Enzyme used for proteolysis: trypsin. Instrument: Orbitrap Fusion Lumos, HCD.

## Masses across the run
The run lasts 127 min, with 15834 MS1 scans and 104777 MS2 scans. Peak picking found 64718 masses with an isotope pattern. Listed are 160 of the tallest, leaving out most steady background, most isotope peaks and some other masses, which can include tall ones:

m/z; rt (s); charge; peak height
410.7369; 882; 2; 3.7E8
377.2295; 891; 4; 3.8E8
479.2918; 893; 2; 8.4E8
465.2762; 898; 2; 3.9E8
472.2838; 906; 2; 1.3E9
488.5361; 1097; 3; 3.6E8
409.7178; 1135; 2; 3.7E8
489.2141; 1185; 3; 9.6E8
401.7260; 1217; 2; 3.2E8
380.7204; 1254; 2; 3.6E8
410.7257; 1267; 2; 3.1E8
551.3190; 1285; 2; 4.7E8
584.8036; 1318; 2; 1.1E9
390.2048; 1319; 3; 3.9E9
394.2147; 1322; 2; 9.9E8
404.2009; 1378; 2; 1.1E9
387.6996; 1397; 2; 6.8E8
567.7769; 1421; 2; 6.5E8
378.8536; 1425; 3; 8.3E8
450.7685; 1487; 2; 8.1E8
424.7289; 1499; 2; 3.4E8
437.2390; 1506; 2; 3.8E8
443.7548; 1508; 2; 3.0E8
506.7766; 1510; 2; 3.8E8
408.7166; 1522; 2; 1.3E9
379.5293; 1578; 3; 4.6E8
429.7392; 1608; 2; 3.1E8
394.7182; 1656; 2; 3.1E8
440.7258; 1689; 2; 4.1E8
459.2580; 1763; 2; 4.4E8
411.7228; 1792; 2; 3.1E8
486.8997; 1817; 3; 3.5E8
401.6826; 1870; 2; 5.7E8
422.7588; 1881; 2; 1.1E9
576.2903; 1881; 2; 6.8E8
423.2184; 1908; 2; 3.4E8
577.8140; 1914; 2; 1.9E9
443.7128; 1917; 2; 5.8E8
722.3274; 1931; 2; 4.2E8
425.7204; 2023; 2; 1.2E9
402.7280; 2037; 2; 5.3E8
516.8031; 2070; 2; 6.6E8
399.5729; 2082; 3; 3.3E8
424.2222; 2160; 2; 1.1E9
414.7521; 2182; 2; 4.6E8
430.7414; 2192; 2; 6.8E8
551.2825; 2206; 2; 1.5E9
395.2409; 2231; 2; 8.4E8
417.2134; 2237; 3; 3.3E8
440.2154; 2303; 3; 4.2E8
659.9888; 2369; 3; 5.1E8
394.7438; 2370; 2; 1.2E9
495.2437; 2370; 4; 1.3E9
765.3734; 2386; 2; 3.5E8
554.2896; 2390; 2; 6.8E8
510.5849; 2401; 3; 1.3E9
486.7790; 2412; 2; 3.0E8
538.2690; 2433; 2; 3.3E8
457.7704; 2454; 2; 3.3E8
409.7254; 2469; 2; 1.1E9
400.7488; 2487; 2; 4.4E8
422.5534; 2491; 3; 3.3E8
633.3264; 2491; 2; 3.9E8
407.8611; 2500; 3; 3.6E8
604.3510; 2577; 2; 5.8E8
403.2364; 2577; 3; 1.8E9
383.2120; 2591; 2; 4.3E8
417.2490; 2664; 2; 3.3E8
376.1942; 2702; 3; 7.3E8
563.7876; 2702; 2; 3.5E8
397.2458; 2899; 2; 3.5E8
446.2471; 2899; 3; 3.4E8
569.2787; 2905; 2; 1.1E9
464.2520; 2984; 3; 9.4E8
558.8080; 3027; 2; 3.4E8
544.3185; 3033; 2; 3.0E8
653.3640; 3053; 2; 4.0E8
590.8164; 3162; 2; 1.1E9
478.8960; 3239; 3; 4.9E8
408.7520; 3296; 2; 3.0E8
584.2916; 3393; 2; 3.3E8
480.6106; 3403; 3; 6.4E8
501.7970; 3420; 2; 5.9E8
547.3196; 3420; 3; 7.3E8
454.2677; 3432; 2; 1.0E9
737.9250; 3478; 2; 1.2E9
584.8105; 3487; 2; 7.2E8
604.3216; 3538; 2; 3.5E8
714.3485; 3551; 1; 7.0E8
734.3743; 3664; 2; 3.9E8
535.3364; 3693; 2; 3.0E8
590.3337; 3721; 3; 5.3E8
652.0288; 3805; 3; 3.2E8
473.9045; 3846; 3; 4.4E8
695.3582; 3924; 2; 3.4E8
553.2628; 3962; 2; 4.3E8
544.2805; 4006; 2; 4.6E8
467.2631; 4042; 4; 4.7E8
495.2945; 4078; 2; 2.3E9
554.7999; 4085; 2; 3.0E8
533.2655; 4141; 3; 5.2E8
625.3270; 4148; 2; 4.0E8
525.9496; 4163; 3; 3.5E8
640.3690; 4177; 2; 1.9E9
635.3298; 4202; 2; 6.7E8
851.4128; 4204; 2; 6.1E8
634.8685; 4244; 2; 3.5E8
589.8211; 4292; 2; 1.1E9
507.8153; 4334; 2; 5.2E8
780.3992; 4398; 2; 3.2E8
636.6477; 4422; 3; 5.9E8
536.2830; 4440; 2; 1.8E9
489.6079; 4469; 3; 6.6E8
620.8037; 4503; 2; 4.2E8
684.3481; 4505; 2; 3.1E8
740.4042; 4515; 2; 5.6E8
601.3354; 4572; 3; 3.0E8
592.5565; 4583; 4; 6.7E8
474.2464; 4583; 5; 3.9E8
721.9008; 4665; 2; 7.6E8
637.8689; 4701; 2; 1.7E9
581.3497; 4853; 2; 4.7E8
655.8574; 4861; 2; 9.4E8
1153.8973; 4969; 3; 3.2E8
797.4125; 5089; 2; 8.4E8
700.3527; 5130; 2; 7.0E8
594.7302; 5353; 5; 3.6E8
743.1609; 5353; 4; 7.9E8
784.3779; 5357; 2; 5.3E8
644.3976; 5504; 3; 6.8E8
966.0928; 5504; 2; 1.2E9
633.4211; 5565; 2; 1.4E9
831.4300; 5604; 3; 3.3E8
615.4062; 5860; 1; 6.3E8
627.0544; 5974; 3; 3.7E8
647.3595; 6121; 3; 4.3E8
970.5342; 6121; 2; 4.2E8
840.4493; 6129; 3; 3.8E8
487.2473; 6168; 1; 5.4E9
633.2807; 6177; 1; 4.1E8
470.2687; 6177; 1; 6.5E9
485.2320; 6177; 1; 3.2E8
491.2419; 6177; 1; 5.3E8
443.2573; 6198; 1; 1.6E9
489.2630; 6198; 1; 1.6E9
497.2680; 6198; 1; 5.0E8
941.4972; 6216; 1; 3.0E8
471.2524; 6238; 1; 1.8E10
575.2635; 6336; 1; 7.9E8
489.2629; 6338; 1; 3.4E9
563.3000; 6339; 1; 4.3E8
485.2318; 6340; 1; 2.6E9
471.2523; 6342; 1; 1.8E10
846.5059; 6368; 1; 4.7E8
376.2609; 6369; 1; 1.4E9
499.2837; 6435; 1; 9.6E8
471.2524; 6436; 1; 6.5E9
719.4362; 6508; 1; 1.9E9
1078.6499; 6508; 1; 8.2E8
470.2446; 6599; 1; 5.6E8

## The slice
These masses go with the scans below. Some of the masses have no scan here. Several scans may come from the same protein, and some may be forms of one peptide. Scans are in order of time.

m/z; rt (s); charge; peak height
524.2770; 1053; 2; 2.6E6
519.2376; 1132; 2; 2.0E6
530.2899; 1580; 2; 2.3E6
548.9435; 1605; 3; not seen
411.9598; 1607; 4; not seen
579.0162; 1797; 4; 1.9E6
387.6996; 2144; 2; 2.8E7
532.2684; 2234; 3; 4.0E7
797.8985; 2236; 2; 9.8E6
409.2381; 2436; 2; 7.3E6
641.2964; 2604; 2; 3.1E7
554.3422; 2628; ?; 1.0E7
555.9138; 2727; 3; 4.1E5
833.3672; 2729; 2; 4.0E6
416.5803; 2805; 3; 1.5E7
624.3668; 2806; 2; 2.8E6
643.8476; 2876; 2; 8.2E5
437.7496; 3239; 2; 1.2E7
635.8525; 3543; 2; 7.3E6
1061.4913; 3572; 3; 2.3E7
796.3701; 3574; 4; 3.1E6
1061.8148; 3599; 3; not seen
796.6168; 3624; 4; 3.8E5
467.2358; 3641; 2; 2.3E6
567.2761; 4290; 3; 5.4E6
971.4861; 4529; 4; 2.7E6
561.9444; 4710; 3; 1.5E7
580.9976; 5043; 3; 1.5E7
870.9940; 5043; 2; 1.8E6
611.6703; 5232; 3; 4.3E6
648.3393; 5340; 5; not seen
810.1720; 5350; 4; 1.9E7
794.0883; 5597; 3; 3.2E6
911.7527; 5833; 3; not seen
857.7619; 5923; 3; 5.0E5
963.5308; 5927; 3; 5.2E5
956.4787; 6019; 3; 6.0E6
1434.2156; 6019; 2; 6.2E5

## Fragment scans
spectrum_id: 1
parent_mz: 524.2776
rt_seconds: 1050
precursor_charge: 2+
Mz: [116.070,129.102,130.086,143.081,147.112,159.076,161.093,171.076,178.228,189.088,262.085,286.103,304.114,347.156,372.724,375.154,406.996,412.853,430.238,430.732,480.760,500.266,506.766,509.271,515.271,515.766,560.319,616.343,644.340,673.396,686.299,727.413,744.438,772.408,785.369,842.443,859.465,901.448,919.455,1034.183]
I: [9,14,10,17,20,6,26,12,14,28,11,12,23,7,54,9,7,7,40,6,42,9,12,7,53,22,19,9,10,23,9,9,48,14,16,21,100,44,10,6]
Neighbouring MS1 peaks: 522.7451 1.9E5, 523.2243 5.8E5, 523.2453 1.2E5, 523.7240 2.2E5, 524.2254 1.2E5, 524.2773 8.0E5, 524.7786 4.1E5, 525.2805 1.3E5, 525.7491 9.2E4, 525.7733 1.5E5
Assignments: y7 = 859.465, y6²⁺ = 372.724, prec-H2O²⁺ = 515.271, y6 = 744.438, b8 = 901.448, y8²⁺ = 480.760, y7²⁺ = 430.238, b2 = 189.088, a2 = 161.093, y5 = 673.396, b3 = 304.114, prec-NH3²⁺ = 515.766, y7-NH3 = 842.443, y1 = 147.112, y4 = 560.319, y1-H2O = 129.102, b7 = 772.408, b3-H2O = 286.103, b2-H2O = 171.076, y1-NH3 = 130.086, b6 = 644.340, b4 = 375.154, a6 = 616.343, y6-NH3 = 727.413, a4 = 347.156
Proposed peptide: STDALRQEK
Conf.: 0.99

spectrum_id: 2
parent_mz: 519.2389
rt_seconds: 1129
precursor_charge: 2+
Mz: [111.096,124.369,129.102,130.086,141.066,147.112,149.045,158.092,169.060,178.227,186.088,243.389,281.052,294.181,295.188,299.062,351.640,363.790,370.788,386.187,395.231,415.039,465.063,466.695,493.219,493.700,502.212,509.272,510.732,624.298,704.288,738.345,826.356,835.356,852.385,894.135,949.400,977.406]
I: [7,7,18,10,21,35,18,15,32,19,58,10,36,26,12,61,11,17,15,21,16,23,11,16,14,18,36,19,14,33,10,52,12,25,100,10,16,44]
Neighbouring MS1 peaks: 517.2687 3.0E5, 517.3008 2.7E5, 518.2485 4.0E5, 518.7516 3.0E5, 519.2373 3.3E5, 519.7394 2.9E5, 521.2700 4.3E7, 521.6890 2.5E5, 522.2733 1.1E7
Assignments: y7 = 852.385, b2 = 186.088, y6 = 738.345, y1 = 147.112, y5 = 624.298, b2-NH3 = 169.060, y2 = 294.181, y7-NH3 = 835.356, y4 = 509.272, y1-H2O = 129.102, y8-NH3 = 949.400, y3 = 395.231, a2 = 158.092, y1-NH3 = 130.086
Proposed peptide: ANNNDNTFK
Conf.: 0.99

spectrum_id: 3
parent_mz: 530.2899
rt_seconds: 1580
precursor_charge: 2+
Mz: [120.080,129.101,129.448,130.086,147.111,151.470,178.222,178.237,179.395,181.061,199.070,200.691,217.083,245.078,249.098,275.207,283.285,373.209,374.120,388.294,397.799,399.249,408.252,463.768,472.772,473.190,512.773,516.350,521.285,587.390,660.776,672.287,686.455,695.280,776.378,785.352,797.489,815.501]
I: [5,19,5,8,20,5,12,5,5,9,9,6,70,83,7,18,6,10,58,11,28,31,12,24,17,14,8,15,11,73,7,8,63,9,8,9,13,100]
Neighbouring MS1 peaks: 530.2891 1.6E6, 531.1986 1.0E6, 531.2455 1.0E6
Assignments: y7 = 815.501, b2 = 245.078, y5 = 587.390, a2 = 217.083, y6 = 686.455, b3 = 374.120, y7-H2O²⁺ = 399.249, y8-H2O²⁺ = 463.768, y1 = 147.111, y1-H2O = 129.101, y2 = 275.207, y8²⁺ = 472.772, y4 = 516.350, b4 = 473.190, y7-H2O = 797.489, y7²⁺ = 408.252, prec-H2O²⁺ = 521.285, y3 = 388.294, y1-NH3 = 130.086, b6 = 672.287
Proposed peptide: DEEVAQLKK
Conf.: 0.99

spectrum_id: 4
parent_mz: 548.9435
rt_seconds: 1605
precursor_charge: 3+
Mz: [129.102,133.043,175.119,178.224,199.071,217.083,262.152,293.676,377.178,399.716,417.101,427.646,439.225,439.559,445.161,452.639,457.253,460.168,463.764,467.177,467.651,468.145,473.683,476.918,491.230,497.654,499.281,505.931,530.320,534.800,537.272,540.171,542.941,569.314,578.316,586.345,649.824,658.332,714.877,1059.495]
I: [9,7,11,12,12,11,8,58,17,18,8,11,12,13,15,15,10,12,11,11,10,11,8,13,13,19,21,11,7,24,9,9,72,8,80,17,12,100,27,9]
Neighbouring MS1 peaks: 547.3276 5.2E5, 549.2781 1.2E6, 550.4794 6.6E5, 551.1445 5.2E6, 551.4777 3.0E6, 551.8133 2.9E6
Assignments: y12²⁺ = 658.332, y11²⁺ = 578.316, prec-H2O³⁺ = 542.941, y5²⁺ = 293.676, y13²⁺ = 714.877, y10²⁺ = 534.800, y9²⁺ = 499.281, y7²⁺ = 399.716, y5 = 586.345, y12³⁺ 13C = 439.559, y13³⁺ = 476.918, y12-NH3²⁺ = 649.824, y12³⁺ = 439.225, b2-H2O = 199.071, y8²⁺ = 463.764, y14³⁺ = 505.931, y1 = 175.119, b2 = 217.083, y5-NH3 = 569.314, immonium C(cam) = 133.043
Proposed peptide: ESLC(+57.02)SAAKPDAPSRR
Conf.: 0.99

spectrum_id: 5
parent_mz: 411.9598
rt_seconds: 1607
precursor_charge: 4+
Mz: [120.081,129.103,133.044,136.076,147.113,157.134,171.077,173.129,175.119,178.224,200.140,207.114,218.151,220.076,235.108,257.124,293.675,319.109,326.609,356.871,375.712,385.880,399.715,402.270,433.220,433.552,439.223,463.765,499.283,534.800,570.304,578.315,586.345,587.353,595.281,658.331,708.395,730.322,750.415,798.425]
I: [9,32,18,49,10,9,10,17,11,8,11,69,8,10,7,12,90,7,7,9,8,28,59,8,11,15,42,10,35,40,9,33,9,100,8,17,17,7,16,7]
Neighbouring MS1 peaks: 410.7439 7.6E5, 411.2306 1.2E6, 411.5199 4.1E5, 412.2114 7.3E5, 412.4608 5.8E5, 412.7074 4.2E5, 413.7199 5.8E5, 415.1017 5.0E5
Same neutral mass as scan 4, at another charge and at about the same time. Recurring here: that scan's y5²⁺, y7²⁺, y8²⁺, y9²⁺, y10²⁺, y11²⁺, y12²⁺ and y12³⁺.
Assignments: y5²⁺ = 293.675, y7²⁺ = 399.715, y12³⁺ = 439.223, y10²⁺ = 534.800, y9²⁺ = 499.283, y11²⁺ = 578.315, y11³⁺ = 385.880, immonium C(cam) = 133.044, y12²⁺ = 658.331, y1 = 175.119, internal-AK = 200.140, y8²⁺ = 463.765, y5 = 586.345, y10³⁺ = 356.871, internal-C(+57.02)SA = 319.109, y7 = 798.425
Proposed peptide: ESLC(+57.02)SAAKPDAPSRR
Conf.: 0.99

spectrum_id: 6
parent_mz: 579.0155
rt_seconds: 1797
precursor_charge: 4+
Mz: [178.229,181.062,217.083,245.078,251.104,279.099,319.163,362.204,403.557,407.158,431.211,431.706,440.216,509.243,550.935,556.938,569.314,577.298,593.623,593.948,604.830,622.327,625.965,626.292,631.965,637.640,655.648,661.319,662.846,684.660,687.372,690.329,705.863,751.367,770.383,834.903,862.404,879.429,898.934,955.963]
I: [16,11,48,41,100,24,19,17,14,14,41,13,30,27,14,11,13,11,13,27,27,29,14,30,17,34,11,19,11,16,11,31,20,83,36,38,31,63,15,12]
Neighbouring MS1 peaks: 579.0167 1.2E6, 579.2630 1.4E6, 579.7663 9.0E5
Assignments: a2 = 217.083, b2 = 245.078, y15²⁺ = 834.903, y14²⁺ = 770.383, y17³⁺ = 637.640, y19³⁺ = 690.329, y11²⁺ = 604.830, y13²⁺ = 705.863, y18³⁺ = 661.319, y16²⁺ = 898.934, y11³⁺ = 403.557, y10²⁺ = 569.314, y17²⁺ = 955.963, y5 = 577.298, y15³⁺ = 556.938
Proposed peptide: DESANQEESDARVPAHSESVR
Conf.: 0.99
Likely co-fragmented peptide: DYQELM(+15.99)NTK (2+, m/z 579.26): b2 = 279.099, y3 = 362.204, b3 = 407.158, y4 = 509.243, y5 = 622.327, y6 = 751.367, y7 = 879.429

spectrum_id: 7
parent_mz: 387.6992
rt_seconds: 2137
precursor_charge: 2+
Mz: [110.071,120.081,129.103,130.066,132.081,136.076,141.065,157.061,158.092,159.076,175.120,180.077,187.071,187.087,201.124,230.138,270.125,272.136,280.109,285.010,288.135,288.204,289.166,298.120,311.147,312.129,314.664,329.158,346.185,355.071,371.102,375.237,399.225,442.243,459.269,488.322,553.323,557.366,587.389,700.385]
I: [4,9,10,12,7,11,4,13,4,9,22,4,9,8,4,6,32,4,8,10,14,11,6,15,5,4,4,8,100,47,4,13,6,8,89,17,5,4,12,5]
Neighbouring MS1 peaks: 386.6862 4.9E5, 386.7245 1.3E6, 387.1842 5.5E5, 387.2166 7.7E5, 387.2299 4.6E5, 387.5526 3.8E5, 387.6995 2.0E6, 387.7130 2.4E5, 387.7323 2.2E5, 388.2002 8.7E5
Assignments: y4 = 346.185, y5 = 459.269, y1 = 175.120, b2-H2O = 298.120, a2 = 288.135, y5-NH3 = 442.243, y4-NH3 = 329.158, y3 = 289.166, y5²⁺ = 230.138, y1-NH3 = 158.092, y3-NH3 = 272.136
Proposed peptide: WELGGGR
Conf.: 0.90

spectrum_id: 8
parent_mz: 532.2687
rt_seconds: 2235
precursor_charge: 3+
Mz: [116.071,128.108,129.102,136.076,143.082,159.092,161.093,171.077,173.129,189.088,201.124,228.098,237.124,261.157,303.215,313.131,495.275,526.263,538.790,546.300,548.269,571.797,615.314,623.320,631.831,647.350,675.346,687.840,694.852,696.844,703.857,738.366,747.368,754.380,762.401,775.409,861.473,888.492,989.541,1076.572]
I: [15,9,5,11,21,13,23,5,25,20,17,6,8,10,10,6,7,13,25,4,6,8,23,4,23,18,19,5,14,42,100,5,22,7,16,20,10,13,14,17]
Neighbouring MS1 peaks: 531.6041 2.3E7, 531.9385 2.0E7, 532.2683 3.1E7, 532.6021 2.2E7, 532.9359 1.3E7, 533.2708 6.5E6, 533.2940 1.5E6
Assignments: y12²⁺ = 703.857, y9²⁺ = 538.790, y10²⁺ = 631.831, a2 = 161.093, b2 = 189.088, y6 = 775.409, y11²⁺ = 675.346, y5 = 647.350, y9 = 1076.572, y8 = 989.541, y12-H2O²⁺ = 694.852, prec-H2O³⁺ = 526.263, immonium W = 159.092, y7 = 888.492, y2 = 303.215, y13²⁺ = 754.380, y8²⁺ = 495.275, b3-H2O = 228.098, y1-H2O = 129.102, b2-H2O = 171.077, y4 = 546.300, y10-NH3²⁺ = 623.320
Proposed peptide: STGSWSTLQTQDRK
Conf.: 0.99

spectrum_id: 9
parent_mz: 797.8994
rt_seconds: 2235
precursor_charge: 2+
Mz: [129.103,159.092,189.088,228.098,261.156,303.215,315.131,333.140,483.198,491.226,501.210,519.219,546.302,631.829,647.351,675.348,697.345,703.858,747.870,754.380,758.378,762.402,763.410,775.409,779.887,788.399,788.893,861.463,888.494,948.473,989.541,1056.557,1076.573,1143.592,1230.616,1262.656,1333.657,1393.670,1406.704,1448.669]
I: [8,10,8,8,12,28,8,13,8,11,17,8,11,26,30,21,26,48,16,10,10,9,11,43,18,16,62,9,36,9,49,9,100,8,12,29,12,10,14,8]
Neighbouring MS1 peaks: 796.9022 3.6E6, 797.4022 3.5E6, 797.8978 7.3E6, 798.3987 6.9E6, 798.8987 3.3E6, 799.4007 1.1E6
Same neutral mass as scan 8, at another charge and at about the same time. The peaks in common include scan 8's y6, y7, y8, y9, y10²⁺, y11²⁺, y12²⁺ and y13²⁺.
Assignments: y9 = 1076.573, prec-H2O²⁺ = 788.893, y8 = 989.541, y12²⁺ = 703.858, y6 = 775.409, y7 = 888.494, y5 = 647.351, y10 = 1262.656, y2 = 303.215, y10²⁺ = 631.829, y11²⁺ = 675.348, b5-H2O = 501.210, y12 = 1406.704, b4 = 333.140, a5 = 491.226, y4 = 546.302, immonium W = 159.092, y6-NH3 = 758.378, y13²⁺ = 754.380, b4-H2O = 315.131, b5 = 519.219, b13 = 1448.669, y1-H2O = 129.103, b3-H2O = 228.098, b2 = 189.088
Proposed peptide: STGSWSTLQTQDRK
Conf.: 0.99

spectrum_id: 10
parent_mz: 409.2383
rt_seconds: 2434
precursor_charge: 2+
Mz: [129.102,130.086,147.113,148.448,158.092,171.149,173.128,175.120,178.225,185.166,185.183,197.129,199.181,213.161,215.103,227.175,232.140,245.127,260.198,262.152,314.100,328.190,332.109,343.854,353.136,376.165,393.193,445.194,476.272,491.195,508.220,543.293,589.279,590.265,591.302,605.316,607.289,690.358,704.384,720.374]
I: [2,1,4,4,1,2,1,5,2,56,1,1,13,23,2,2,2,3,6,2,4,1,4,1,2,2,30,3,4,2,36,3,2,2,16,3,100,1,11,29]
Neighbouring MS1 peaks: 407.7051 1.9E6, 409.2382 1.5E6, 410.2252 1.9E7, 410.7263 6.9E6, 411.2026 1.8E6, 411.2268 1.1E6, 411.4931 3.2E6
Assignments: none made
Proposed peptide: unassigned

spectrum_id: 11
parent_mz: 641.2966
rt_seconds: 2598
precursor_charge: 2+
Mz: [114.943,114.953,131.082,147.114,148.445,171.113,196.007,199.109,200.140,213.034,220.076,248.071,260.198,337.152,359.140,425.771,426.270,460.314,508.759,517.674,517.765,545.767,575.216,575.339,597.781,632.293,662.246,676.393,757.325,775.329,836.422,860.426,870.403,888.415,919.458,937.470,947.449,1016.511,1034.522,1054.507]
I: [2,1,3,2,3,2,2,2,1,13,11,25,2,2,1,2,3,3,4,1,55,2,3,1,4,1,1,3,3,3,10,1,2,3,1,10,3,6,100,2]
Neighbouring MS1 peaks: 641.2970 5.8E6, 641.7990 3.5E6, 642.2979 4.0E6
Assignments: y9 = 1034.522, y9²⁺ = 517.765, b2 = 248.071, a2 = 220.076, y8 = 937.470, y7 = 836.422, y9-H2O = 1016.511, y9-H2O²⁺ = 508.759, y10²⁺ = 597.781, y6 = 676.393, y4 = 460.314, internal-PTC(+57.02)TD = 575.216, internal-PT-CO = 171.113, y1 = 147.114, internal-PT = 199.109, y2 = 260.198, y8-H2O = 919.458, internal-C(+57.02)PT = 359.140, y5 = 575.339, internal-PTC(+57.02)TDS = 662.246, prec-H2O²⁺ = 632.293
Proposed peptide: SC(+57.02)PTC(+57.02)TDSLLK
Conf.: 0.99

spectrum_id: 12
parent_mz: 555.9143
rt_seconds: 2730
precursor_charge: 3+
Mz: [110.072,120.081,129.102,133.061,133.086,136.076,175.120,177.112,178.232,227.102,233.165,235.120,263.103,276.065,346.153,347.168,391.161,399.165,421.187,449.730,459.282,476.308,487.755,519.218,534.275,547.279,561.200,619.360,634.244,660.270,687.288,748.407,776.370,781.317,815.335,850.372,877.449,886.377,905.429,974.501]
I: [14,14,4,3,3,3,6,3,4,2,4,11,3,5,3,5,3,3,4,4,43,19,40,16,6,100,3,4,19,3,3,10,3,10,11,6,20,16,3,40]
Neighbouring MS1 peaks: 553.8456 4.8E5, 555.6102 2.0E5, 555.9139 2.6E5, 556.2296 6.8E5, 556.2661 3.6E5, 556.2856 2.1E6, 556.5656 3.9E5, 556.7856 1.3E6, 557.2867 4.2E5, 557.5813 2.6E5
Assignments: y4 = 534.275, b2 = 276.065, y3 = 421.187, y1-H2O = 129.102, y6 = 776.370, b6 = 660.270, b5 = 561.200, y7 = 905.429
Proposed peptide: DC(+57.02)IGDVTENQIC(+57.02)NK
Conf.: 0.90
Likely co-fragmented peptide: TGEHDFGAAFDGDGDR (3+, m/z 556.23): y1 = 175.120, y3 = 347.168, y5 = 519.218, y6 = 634.244, y7 = 781.317, b8 = 815.335, b9 = 886.377

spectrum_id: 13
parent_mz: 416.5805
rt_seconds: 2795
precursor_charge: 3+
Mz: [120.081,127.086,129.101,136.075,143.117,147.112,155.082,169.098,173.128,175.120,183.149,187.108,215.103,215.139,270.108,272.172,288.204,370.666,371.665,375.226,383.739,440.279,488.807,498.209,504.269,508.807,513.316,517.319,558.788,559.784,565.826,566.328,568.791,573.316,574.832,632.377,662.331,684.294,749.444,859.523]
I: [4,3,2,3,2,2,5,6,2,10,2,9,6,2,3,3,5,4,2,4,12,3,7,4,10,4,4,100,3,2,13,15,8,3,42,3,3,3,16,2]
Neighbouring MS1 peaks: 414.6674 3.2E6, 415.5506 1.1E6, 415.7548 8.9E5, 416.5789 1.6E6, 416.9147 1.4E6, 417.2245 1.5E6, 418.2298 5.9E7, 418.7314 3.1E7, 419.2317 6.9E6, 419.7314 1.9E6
Assignments: y9²⁺ = 517.319, y10²⁺ = 574.832, y6-NH3 = 749.444, y10-H2O²⁺ 13C = 566.328, y10-H2O²⁺ = 565.826, y6²⁺ = 383.739, y1 = 175.120, a2 = 187.108, y8²⁺ = 488.807, b2 = 215.103, y2 = 288.204, internal-GP = 155.082, y9-NH3²⁺ = 508.807, y6-NH3²⁺ = 375.226, y4 = 513.316, internal-GP-CO = 127.086, internal-DGP = 270.108, y7²⁺ = 440.279
Proposed peptide: VDGPLPRPQLR
Conf.: 0.99

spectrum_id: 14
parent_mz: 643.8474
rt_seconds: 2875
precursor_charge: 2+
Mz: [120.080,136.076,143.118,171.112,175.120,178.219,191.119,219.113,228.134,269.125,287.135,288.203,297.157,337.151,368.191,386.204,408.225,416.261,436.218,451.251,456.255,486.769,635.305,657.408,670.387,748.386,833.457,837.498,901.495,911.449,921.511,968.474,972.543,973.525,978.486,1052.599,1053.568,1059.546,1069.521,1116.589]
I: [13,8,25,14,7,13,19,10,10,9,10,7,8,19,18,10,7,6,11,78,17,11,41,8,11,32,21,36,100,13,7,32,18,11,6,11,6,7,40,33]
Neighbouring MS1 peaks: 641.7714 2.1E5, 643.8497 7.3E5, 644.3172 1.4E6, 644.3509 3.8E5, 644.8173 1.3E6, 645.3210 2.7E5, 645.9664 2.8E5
Assignments: y7 = 901.495, y7²⁺ = 451.251, y7-CH4SO = 837.498, y10 = 1116.589, a2 = 143.118, b5-H2O = 368.191, y8 = 972.543, b2 = 171.112, y8²⁺ = 486.769, b3 = 228.134, b5 = 386.204, b4-H2O = 297.157, y5 = 657.408, y9 = 1059.546, y1 = 175.120, y2 = 288.203, y3 = 416.261
Proposed peptide: AVGSAPM(+15.99)QLQLR
Conf.: 0.99
Likely co-fragmented peptide: AFTGYLGTDQSK (2+, m/z 644.32): b2 = 219.113, y6 = 635.305, y7 = 748.386, y8 = 911.449, y9 = 968.474, y10 = 1069.521

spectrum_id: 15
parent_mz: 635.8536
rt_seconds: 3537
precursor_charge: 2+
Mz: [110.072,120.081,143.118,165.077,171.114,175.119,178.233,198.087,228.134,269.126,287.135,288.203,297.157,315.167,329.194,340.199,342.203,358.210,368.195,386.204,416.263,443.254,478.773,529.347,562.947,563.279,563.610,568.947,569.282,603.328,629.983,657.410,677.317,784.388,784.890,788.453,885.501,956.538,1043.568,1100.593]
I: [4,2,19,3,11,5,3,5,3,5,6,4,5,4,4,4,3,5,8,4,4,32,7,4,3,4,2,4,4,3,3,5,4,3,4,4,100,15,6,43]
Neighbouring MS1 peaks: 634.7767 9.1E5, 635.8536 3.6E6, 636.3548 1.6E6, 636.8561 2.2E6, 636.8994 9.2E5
Compared with scan 14, this peptide measures about 15.99 Da lighter. The peaks in common include that scan's b2, b3, b5, y1, y2, y3 and y5. Shifted by that mass, divided by the ion's charge: that scan's y7 to 885.501, y7²⁺ to 443.254, y8 to 956.538, y8²⁺ to 478.773, y9 to 1043.568.
Assignments: y7 = 885.501, y10 = 1100.593, y7²⁺ = 443.254, a2 = 143.118, y8 = 956.538, b2 = 171.114, b5-H2O = 368.195, y8²⁺ = 478.773, y9 = 1043.568, y5 = 657.410, b4-H2O = 297.157, a5 = 358.210, y1 = 175.119, y4 = 529.347, y6 = 788.453, y3 = 416.263, b5 = 386.204, b4 = 315.167, y2 = 288.203, b3 = 228.134
Proposed peptide: AVGSAPMQLQLR
Conf.: 0.99

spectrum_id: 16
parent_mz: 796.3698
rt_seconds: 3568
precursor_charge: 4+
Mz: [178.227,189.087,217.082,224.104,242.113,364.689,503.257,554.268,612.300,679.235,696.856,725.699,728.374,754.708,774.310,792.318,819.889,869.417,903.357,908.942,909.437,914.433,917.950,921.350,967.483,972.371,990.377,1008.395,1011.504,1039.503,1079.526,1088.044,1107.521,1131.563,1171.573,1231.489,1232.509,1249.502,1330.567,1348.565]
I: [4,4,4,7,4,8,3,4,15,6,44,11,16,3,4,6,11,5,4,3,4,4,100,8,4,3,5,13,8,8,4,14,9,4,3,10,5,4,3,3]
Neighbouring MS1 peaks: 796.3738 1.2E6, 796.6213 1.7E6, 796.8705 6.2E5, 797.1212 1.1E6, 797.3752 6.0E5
Assignments: y18²⁺ = 917.950, y7 = 728.374, y18³⁺ = 612.300, y22²⁺ = 1088.044, b10 = 1008.395, y22³⁺ = 725.699, y16²⁺ = 819.889, b13-H2O = 1231.489, y21²⁺ = 1039.503, y7²⁺ = 364.689, b9 = 921.350, internal-SPG-H2O = 224.104, b8 = 792.318, b7 = 679.235, y17²⁺ = 869.417, b10-H2O = 990.377, b9-H2O = 903.357, y18-NH3²⁺ = 909.437, a2 = 189.087, b2 = 217.082, b8-H2O = 774.310, y9 = 914.433, y19²⁺ = 967.483, y23²⁺ = 1131.563, y22-NH3²⁺ = 1079.526, b13 = 1249.502, internal-SPG = 242.113, b14 = 1348.565, y23³⁺ = 754.708, y5 = 503.257, y12 = 1171.573, y18-H2O²⁺ = 908.942, b14-H2O = 1330.567
Proposed peptide: SEGSSC(+57.02)ALESPGSVPVGIC(+57.02)HGSLGEPQGNQGK
Conf.: 0.90

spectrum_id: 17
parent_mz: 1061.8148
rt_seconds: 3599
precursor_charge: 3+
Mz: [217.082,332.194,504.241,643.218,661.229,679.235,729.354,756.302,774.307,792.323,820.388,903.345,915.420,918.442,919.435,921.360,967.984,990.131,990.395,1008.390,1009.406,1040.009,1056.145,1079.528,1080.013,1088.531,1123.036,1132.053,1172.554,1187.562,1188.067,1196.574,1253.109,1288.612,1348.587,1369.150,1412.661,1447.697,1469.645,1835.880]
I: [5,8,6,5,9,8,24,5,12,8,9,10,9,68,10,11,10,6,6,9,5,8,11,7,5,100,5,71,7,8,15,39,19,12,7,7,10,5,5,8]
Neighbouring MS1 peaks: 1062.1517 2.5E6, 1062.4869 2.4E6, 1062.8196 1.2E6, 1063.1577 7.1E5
Compared with scan 16, this peptide measures about 0.97 Da heavier. Recurring here: that scan's b2, b7, b8, b9, b10 and b14. Shifted by that mass, divided by the ion's charge: scan 16's y5 to 504.241, y7 to 729.354, y9 to 915.420, y12 to 1172.554, y16²⁺ to 820.388.
Assignments: y22²⁺ = 1088.531, y23²⁺ = 1132.053, y18²⁺ = 918.442, y24²⁺ = 1196.574, y7 = 729.354, y25²⁺ = 1253.109, y24-NH3²⁺ = 1188.067, y26²⁺ = 1288.612, b8-H2O = 774.307, prec-NH3³⁺ = 1056.145, b9 = 921.360, b9-H2O = 903.345, y19²⁺ = 967.984, b7-H2O = 661.229, y16²⁺ = 820.388, b10 = 1008.390, y9 = 915.420, y24-H2O²⁺ = 1187.562, b7 = 679.235, y18 = 1835.880, y3 = 332.194, y21²⁺ = 1040.009, b8 = 792.323, y22-H2O²⁺ = 1079.528, y12 = 1172.554, b14 = 1348.587, b10-H2O = 990.395, y5 = 504.241, y23-H2O²⁺ = 1123.036, b2 = 217.082, y14 = 1469.645, y22-NH3²⁺ = 1080.013
Proposed peptide: SEGSSC(+57.02)ALESPGSVPVGIC(+57.02)HGSLGEPQGN(+0.98)QGK
Conf.: 0.95

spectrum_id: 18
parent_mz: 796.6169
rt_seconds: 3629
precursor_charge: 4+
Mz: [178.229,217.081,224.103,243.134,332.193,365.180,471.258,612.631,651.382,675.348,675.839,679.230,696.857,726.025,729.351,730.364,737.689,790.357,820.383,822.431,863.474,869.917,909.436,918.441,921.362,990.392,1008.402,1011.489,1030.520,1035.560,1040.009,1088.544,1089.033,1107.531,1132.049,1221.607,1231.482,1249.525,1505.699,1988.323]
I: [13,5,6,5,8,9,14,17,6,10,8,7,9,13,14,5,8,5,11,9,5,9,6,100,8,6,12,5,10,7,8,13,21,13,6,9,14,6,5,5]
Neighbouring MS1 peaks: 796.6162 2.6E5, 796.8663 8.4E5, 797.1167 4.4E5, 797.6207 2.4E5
Same neutral mass as scan 17, in a different charge state and at about the same time. The peaks in common include that scan's b10, y3, y7, y16²⁺, y18²⁺, y21²⁺, y22²⁺ and y23²⁺.
Assignments: y18²⁺ = 918.441, y18³⁺ = 612.631, b13-H2O = 1231.482, y7 = 729.351, y22²⁺ = 1088.544, y22³⁺ = 726.025, b10 = 1008.402, y16²⁺ = 820.383, y7²⁺ = 365.180, y17²⁺ = 869.917, b9 = 921.362, y21²⁺ = 1040.009, y3 = 332.193, b7 = 679.230, y18-H2O²⁺ = 909.436, y23²⁺ = 1132.049, b13 = 1249.525, b10-H2O = 990.392, internal-LE = 243.134, b2 = 217.081, y20²⁺ = 1011.489
Proposed peptide: SEGSSC(+57.02)ALESPGSVPVGIC(+57.02)HGSLGEPQGN(+0.98)QGK
Conf.: 0.75
Other candidates: SEGSSC(+57.02)ALESPGSVPVGIC(+57.02)HGSLGEPQ(+0.98)GNQGK 0.10
The doubt is over which residue is modified.

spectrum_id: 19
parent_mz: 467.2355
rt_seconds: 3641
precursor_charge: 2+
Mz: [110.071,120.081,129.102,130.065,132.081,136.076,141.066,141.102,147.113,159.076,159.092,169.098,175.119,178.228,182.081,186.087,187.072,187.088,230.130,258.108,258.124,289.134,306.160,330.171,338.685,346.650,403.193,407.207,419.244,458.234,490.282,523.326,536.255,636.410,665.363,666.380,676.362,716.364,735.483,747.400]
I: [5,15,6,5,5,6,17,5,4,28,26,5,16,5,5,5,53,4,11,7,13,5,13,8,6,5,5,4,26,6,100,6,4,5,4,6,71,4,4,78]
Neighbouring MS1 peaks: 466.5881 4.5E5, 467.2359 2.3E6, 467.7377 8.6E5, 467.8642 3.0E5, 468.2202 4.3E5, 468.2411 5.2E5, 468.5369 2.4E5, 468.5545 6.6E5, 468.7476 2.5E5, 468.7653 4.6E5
Assignments: y4 = 490.282, y6 = 747.400, y5 = 676.362, b2 = 187.072, a2 = 159.076, immonium W = 159.092, y3 = 419.244, y1 = 175.119, y2 = 306.160, internal-AW = 258.124, internal-AW-CO = 230.130, y5-NH3²⁺ = 330.171, b3 = 258.108, prec-H2O²⁺ = 458.234, y5²⁺ = 338.685, y2-NH3 = 289.134
Proposed peptide: GEAWALMR
Conf.: 0.99

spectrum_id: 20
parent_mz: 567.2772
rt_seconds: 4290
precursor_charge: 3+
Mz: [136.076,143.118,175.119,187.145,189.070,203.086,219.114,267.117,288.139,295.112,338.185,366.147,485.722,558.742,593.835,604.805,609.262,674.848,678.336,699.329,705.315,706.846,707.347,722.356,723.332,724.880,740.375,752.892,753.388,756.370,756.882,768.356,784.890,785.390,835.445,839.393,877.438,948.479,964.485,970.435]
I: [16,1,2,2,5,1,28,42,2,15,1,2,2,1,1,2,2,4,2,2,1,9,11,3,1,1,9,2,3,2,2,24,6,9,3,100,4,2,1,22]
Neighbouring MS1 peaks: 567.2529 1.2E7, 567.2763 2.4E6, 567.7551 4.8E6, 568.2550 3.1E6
Assignments: immonium Y = 136.076, y12²⁺ 13C = 707.347, y12²⁺ = 706.846, y6 = 740.375, y14²⁺ 13C = 785.390, y14²⁺ = 784.890, b2 = 189.070, y12-CH4SO²⁺ = 674.848, y7 = 877.438, y6-H2O = 722.356, y14-CH4SO²⁺ 13C = 753.388, y8 = 948.479, y14-CH4SO²⁺ = 752.892, y10²⁺ = 604.805, y11²⁺ = 678.336, y1 = 175.119, b3 = 288.139
Proposed peptide: MGVGFM(+15.99)LAHPYGFTR
Conf.: 0.99

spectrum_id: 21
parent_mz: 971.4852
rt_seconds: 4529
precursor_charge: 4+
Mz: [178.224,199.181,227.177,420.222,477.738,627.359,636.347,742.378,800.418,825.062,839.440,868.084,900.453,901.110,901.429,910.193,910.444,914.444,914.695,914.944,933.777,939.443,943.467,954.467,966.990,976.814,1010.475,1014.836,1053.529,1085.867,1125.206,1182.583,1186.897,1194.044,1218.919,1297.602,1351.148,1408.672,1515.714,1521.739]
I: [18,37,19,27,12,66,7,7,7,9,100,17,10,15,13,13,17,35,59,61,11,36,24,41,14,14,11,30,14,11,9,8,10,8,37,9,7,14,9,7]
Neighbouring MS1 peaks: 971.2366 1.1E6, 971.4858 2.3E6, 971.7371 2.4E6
Assignments: y7 = 839.440, y5 = 627.359, y31⁴⁺ 13C2 = 914.944, y31⁴⁺ 13C = 914.695, y8 = 954.467, y31³⁺ = 1218.919, a2 = 199.181, y31⁴⁺ = 914.444, b26³⁺ = 1014.836, y7²⁺ = 420.222, b24³⁺ = 943.467, b2 = 227.177, b17²⁺ = 966.990, y9 = 1053.529, y8²⁺ = 477.738, b23³⁺ = 900.453, y11 = 1297.602, y10 = 1182.583, b26²⁺ = 1521.739, y6 = 742.378, internal-PSVSHK = 636.347
Proposed peptide: ILPSVSHKPFEFIDQGHITHNWDEVDPDPNQLR via the M+2 peak
Conf.: 0.75
Other candidates: ILPSVSHKPFEFIDQGHITHN(+0.98)WDEVDPDPNQLR via the M+1 peak 0.15
The 1 Da shift has two readings: isotope or deamidation.

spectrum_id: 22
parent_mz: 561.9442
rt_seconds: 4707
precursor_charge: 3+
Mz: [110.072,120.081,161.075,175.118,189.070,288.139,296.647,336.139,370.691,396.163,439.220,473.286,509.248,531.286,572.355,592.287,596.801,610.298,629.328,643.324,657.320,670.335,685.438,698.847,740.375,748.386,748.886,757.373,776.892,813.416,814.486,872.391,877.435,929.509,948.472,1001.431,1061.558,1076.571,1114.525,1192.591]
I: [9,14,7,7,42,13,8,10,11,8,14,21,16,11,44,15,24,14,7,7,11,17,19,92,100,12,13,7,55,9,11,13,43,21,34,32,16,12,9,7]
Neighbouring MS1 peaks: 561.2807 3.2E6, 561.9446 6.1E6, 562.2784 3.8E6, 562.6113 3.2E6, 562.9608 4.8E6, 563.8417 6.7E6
Against scan 20, this peptide measures about 16.00 Da lighter. The peaks in common include scan 20's b2, b3, y1, y6, y7 and y8. Shifted by that mass, divided by the ion's charge: scan 20's y10²⁺ to 596.801, y11²⁺ to 670.335, y12²⁺ to 698.847, y14²⁺ to 776.892.
Assignments: y6 = 740.375, y12²⁺ = 698.847, y14²⁺ = 776.892, y7 = 877.435, b2 = 189.070, y8 = 948.472, y10²⁺ = 596.801, y11²⁺ = 670.335, y9 = 1061.558, y7²⁺ = 439.220, immonium F = 120.081, y13²⁺ 13C = 748.886, b3 = 288.139, y13²⁺ = 748.386, y9²⁺ = 531.286, y6²⁺ = 370.691, internal-GFM = 336.139, immonium H = 110.072, y10 = 1192.591, a2 = 161.075, y5 = 643.324, y1 = 175.118
Proposed peptide: MGVGFMLAHPYGFTR
Conf.: 0.99

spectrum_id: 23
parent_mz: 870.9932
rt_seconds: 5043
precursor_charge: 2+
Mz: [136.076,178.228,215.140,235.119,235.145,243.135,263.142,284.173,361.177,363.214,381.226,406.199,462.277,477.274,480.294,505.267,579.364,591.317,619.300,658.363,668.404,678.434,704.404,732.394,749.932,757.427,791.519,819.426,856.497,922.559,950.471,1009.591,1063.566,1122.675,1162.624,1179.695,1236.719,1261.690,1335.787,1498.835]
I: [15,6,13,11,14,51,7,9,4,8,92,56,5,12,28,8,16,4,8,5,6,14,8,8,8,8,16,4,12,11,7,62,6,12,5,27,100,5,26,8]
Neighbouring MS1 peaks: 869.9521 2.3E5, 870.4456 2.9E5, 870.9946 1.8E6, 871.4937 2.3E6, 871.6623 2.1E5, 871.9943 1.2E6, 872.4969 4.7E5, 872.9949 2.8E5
Assignments: y12 = 1236.719, y3 = 381.226, y9 = 1009.591, b3 = 406.199, b2 = 243.135, y4 = 480.294, y11 = 1179.695, y13 = 1335.787, y7 = 791.519, y5 = 579.364, immonium Y = 136.076, internal-YV-CO = 235.145, y6 = 678.434, a2 = 215.140, a4 = 477.274, y10 = 1122.675, y8 = 922.559, internal-PH = 235.119, y2 = 284.173, y3-H2O = 363.214, y14 = 1498.835, y14²⁺ = 749.932, b7 = 732.394, b4 = 505.267, a7 = 704.404, b9 = 950.471, internal-YV = 263.142, y13²⁺ = 668.404, b11 = 1162.624, b12 = 1261.690, b8 = 819.426
Proposed peptide: LEYVGGISMLVVVPHK
Conf.: 0.99

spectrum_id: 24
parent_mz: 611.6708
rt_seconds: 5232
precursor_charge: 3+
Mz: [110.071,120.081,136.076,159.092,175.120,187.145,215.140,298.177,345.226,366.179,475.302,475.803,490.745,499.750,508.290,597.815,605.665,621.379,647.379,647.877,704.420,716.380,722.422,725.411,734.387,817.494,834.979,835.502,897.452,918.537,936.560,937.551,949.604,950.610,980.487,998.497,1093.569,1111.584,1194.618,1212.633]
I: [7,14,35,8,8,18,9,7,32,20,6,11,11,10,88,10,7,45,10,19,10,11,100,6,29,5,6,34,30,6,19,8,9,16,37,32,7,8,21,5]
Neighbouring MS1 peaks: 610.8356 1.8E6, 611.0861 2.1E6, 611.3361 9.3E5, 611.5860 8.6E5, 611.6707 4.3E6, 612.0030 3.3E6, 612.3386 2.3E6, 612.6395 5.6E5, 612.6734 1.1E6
Assignments: y6 = 722.422, y4 = 508.290, y5 = 621.379, b9-H2O = 980.487, immonium Y = 136.076, y7 = 835.502, y3 = 345.226, b9 = 998.497, b8 = 897.452, b7 = 734.387, b11-H2O = 1194.618, b3 = 366.179, y8 = 936.560, internal-TL-CO = 187.145, b7-H2O = 716.380, b9-H2O²⁺ = 490.745, b11-H2O²⁺ = 597.815, b9²⁺ = 499.750, internal-TL = 215.140, b10 = 1111.584, y1 = 175.120, immonium H = 110.071, b10-H2O = 1093.569, prec-H2O³⁺ = 605.665, y8-H2O = 918.537, y13-H2O²⁺ = 725.411, y7-H2O = 817.494, b11 = 1212.633
Proposed peptide: DLHPGTLYTLTLYGLR
Conf.: 0.99

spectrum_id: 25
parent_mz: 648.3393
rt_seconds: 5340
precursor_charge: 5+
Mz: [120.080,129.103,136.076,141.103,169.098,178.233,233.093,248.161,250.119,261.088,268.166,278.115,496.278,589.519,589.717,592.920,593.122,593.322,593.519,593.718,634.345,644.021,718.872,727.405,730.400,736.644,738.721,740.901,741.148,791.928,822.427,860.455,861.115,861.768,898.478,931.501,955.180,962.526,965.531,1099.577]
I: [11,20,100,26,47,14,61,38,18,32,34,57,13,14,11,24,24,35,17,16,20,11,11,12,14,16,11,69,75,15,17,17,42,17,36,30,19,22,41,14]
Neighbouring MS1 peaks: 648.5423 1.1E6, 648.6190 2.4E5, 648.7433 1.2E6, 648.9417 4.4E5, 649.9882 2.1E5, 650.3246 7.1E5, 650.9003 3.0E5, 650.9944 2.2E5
Assignments: immonium Y = 136.076, b2 = 278.115, internal-PA = 169.098, y17²⁺ = 965.531, y2 = 248.161, y23³⁺ = 898.478, y26⁵⁺ 13C2 = 593.322, internal-PAV = 268.166, b2-NH3 = 261.088, y24³⁺ = 931.501, internal-PA-CO = 141.103, y26⁵⁺ 13C = 593.122, y26⁵⁺ = 592.920, y9 = 962.526, y1-H2O = 129.103, y6 = 634.345, y25³⁺ = 955.180, a2 = 250.119, y26⁵⁺ 13C3 = 593.519, y15²⁺ = 860.455, y21³⁺ = 822.427, y14²⁺ = 791.928, y19³⁺ = 730.400, y10 = 1099.577, internal-PAVID = 496.278, y13²⁺ = 727.405, y17³⁺ = 644.021, immonium F = 120.080
Proposed peptide: YNPAVIDFEMKPIHEILQHTNLGSLETK
Conf.: 0.99

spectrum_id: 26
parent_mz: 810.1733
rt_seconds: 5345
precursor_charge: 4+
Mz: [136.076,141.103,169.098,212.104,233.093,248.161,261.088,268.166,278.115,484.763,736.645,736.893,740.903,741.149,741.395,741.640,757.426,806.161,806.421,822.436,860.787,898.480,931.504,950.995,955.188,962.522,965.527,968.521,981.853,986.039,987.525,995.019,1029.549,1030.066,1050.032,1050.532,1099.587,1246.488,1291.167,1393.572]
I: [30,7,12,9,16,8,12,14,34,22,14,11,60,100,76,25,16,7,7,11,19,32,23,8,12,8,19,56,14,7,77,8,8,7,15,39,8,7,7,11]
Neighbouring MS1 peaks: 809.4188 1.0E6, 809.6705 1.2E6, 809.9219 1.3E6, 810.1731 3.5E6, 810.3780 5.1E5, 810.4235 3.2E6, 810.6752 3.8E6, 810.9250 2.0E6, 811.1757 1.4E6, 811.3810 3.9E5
The same neutral mass as scan 25, at another charge and at about the same time. Recurring here: scan 25's y2, y9, y10, y17²⁺, y21³⁺, y23³⁺, y24³⁺ and y25³⁺.
Assignments: y26⁴⁺ 13C = 741.149, y26³⁺ = 987.525, y26⁴⁺ 13C2 = 741.395, y26⁴⁺ = 740.903, b2 = 278.115, y23³⁺ = 898.480, immonium Y = 136.076, y26⁴⁺ 13C3 = 741.640, y24³⁺ = 931.504, y17²⁺ = 965.527, y22³⁺ = 860.787, internal-PAV = 268.166, b2-NH3 = 261.088, y25³⁺ = 955.188, y21³⁺ = 822.436, y10 = 1099.587, y2 = 248.161, y9 = 962.522
Proposed peptide: YNPAVIDFEMKPIHEILQHTNLGSLETK
Conf.: 0.90

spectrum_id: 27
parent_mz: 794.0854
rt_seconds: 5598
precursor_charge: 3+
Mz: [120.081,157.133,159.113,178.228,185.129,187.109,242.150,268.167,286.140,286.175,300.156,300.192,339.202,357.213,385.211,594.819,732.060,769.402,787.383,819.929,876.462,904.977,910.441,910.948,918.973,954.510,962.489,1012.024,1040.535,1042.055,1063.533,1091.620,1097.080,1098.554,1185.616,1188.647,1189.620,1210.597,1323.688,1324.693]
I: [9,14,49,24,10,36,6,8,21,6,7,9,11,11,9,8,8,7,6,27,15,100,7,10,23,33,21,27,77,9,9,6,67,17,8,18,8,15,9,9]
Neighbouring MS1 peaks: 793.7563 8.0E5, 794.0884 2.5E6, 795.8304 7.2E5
Assignments: y17²⁺ = 904.977, y20²⁺ = 1040.535, y21²⁺ = 1097.080, a2 = 159.113, b2 = 187.109, y18²⁺ = 954.510, y15²⁺ = 819.929, y19²⁺ = 1012.024, internal-LGD = 286.140, y16²⁺ = 876.462, b4 = 357.213, b4-H2O = 339.202, b3 = 300.192, immonium F = 120.081, internal-VLGD = 385.211, internal-ADL = 300.156, y14²⁺ = 769.402
Proposed peptide: SVLGDVGITEVFSDRADLSGITK via the M+1 peak
Conf.: 0.75

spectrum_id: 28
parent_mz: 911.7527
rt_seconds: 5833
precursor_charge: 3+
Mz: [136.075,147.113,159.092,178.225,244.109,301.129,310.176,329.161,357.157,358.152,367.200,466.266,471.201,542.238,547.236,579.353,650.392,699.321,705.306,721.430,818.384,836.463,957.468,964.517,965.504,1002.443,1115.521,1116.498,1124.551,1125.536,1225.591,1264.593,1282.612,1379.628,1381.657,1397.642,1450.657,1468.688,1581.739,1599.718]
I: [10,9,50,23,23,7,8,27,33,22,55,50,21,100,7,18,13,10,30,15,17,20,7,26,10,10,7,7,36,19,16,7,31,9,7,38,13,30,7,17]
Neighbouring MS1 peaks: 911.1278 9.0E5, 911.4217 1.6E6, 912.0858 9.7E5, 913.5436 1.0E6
Assignments: y3 = 367.200, y4 = 466.266, immonium W = 159.092, y13 = 1397.642, y10 = 1124.551, y12 = 1282.612, y14 = 1468.688, y9 = 964.517, internal-GW = 244.109, internal-GWN = 358.152, y8 = 836.463, y5 = 579.353, y11 = 1225.591, y7 = 721.430, y6 = 650.392, y14-H2O = 1450.657, immonium Y = 136.075, y13²⁺ = 699.321, y1 = 147.113, y13-H2O = 1379.628, y2 = 310.176, y12-H2O = 1264.593, internal-WN = 301.129
Proposed peptide: AGWNAYIDNLM(+15.99)ADGTC(+57.02)QDAAIVGYK
Conf.: 0.95

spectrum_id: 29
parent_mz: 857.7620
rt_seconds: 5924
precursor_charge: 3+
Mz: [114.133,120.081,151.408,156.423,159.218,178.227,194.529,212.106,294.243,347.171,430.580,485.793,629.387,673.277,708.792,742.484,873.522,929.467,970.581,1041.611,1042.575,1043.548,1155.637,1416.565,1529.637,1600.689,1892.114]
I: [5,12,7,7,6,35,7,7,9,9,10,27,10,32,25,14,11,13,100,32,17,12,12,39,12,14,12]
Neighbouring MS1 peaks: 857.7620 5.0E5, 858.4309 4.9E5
Assignments: y8 = 970.581, b13 = 1416.565, b12²⁺ = 673.277, y9 = 1041.611, y8²⁺ = 485.793, b13²⁺ = 708.792, y6 = 742.484, b15 = 1600.689, b14 = 1529.637, immonium F = 120.081, y7 = 873.522, y5 = 629.387
Proposed peptide: TGGMAFHSYFMDAIAPMLLQQLK via the M+1 peak
Conf.: 0.90

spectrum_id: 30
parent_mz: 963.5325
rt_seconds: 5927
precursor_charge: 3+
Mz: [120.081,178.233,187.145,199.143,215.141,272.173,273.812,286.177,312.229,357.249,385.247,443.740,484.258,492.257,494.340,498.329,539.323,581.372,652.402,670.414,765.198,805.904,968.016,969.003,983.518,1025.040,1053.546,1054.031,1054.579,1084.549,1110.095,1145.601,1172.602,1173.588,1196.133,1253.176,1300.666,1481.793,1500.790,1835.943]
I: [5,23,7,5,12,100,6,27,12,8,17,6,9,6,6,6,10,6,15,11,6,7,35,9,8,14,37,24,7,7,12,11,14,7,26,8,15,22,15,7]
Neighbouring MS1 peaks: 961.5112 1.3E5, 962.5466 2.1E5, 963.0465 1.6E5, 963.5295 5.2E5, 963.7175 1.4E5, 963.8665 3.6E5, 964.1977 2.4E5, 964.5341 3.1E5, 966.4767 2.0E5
Assignments: y2 = 272.173, y18²⁺ = 1053.546, y16²⁺ = 968.016, b3 = 286.177, y21²⁺ = 1196.133, y12 = 1481.793, b4 = 385.247, b7-H2O = 652.402, y17²⁺ = 1025.040, y19²⁺ = 1110.095, b2 = 215.141, y20²⁺ = 1145.601, b7 = 670.414, y4 = 484.258, a4 = 357.249, a2 = 187.145, b5 = 498.329, b6-H2O = 581.372, immonium F = 120.081
Proposed peptide: TLAVITALGNPINEPLFYHILNPDPR
Conf.: 0.90

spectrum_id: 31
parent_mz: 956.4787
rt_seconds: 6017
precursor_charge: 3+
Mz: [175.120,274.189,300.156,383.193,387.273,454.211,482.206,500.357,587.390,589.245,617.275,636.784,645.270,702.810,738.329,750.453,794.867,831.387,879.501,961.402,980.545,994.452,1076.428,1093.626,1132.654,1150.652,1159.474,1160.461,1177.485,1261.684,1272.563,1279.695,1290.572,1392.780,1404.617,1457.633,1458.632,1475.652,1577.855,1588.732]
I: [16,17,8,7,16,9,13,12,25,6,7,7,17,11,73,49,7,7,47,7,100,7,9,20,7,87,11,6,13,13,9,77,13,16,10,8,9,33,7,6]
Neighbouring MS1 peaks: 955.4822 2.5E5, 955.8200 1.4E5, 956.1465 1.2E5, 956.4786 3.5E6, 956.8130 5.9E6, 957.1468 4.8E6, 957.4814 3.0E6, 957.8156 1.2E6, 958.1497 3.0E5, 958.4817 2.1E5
Assignments: y8 = 980.545, y10 = 1150.652, y11 = 1279.695, y6 = 750.453, y7 = 879.501, b14 = 1475.652, y5 = 587.390, y9 = 1093.626, b6 = 645.270, y2 = 274.189, y3 = 387.273, y12 = 1392.780, y1 = 175.120, b12 = 1290.572, b11 = 1177.485, b5 = 482.206, y11-H2O = 1261.684, y4 = 500.357, b11-H2O = 1159.474, b13 = 1404.617, b14-NH3 = 1458.632, b10 = 1076.428, a5 = 454.211, b12-H2O = 1272.563, b14-H2O = 1457.633, internal-IEG = 300.156, a6 = 617.275, b9 = 961.402, y14 = 1577.855, b15 = 1588.732, b11-NH3 = 1160.461
Proposed peptide: YGGGFYSTQDTINAIEGLTEYSLLVR
Conf.: 0.99

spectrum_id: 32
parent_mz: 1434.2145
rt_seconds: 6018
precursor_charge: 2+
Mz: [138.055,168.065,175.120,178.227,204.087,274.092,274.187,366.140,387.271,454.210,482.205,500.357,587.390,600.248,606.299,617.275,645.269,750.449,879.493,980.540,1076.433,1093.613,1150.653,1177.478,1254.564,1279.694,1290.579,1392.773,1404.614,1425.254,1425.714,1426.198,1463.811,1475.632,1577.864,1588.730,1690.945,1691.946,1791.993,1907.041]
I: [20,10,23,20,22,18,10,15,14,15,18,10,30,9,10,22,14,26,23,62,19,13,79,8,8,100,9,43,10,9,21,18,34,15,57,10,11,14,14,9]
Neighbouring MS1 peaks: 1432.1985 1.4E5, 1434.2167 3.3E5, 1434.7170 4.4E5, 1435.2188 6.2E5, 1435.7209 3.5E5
Same neutral mass as scan 31, at another charge and at about the same time. Shared peaks include that scan's y6, y7, y8, y9, y10, y11, y12 and y14.
Assignments: y11 = 1279.694, y10 = 1150.653, y8 = 980.540, y14 = 1577.864, y12 = 1392.773, y13 = 1463.811, y5 = 587.390, y6 = 750.449, y7 = 879.493, y1 = 175.120, a6 = 617.275, prec-NH3²⁺ = 1425.714, b10 = 1076.433, b5 = 482.205, a5 = 454.210, b14 = 1475.632, b6 = 645.269, y3 = 387.271, y15 13C = 1691.946, y16 = 1791.993, y9 = 1093.613, y15 = 1690.945, b15 = 1588.730, y2 = 274.187, y4 = 500.357, b13 = 1404.614, b12 = 1290.579, y17 = 1907.041, b11 = 1177.478
Proposed peptide: YGGGFYSTQDTINAIEGLTEYSLLVR
Conf.: 0.99

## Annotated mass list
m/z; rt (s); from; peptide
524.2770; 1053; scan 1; STDALRQEK
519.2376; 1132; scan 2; ANNNDNTFK
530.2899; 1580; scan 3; DEEVAQLKK
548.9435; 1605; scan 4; ESLC(+57.02)SAAKPDAPSRR
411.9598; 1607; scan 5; ESLC(+57.02)SAAKPDAPSRR
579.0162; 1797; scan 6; DESANQEESDARVPAHSESVR
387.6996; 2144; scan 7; WELGGGR
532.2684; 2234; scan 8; STGSWSTLQTQDRK
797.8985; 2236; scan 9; STGSWSTLQTQDRK
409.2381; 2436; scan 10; unknown
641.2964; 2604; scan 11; SC(+57.02)PTC(+57.02)TDSLLK
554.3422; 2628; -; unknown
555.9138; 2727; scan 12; DC(+57.02)IGDVTENQIC(+57.02)NK
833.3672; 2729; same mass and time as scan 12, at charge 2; DC(+57.02)IGDVTENQIC(+57.02)NK
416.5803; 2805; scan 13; VDGPLPRPQLR
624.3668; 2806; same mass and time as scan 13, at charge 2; VDGPLPRPQLR
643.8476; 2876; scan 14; AVGSAPM(+15.99)QLQLR
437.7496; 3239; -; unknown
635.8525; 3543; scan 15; AVGSAPMQLQLR
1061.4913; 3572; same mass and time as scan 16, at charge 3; SEGSSC(+57.02)ALESPGSVPVGIC(+57.02)HGSLGEPQGNQGK
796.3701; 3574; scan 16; SEGSSC(+57.02)ALESPGSVPVGIC(+57.02)HGSLGEPQGNQGK
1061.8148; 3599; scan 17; SEGSSC(+57.02)ALESPGSVPVGIC(+57.02)HGSLGEPQGN(+0.98)QGK
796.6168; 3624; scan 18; SEGSSC(+57.02)ALESPGSVPVGIC(+57.02)HGSLGEPQGN(+0.98)QGK (site uncertain)
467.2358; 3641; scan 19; GEAWALMR
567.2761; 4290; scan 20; MGVGFM(+15.99)LAHPYGFTR
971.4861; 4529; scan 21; ILPSVSHKPFEFIDQGHITHNWDEVDPDPNQLR via the M+2 peak (uncertain)
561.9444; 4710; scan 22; MGVGFMLAHPYGFTR
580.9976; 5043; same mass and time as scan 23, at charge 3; LEYVGGISMLVVVPHK
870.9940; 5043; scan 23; LEYVGGISMLVVVPHK
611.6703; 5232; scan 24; DLHPGTLYTLTLYGLR
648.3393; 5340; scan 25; YNPAVIDFEMKPIHEILQHTNLGSLETK
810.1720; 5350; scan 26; YNPAVIDFEMKPIHEILQHTNLGSLETK
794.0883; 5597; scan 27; SVLGDVGITEVFSDRADLSGITK via the M+1 peak (uncertain)
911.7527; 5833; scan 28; AGWNAYIDNLM(+15.99)ADGTC(+57.02)QDAAIVGYK
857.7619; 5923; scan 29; TGGMAFHSYFMDAIAPMLLQQLK via the M+1 peak
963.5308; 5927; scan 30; TLAVITALGNPINEPLFYHILNPDPR
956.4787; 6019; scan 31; YGGGFYSTQDTINAIEGLTEYSLLVR
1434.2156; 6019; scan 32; YGGGFYSTQDTINAIEGLTEYSLLVR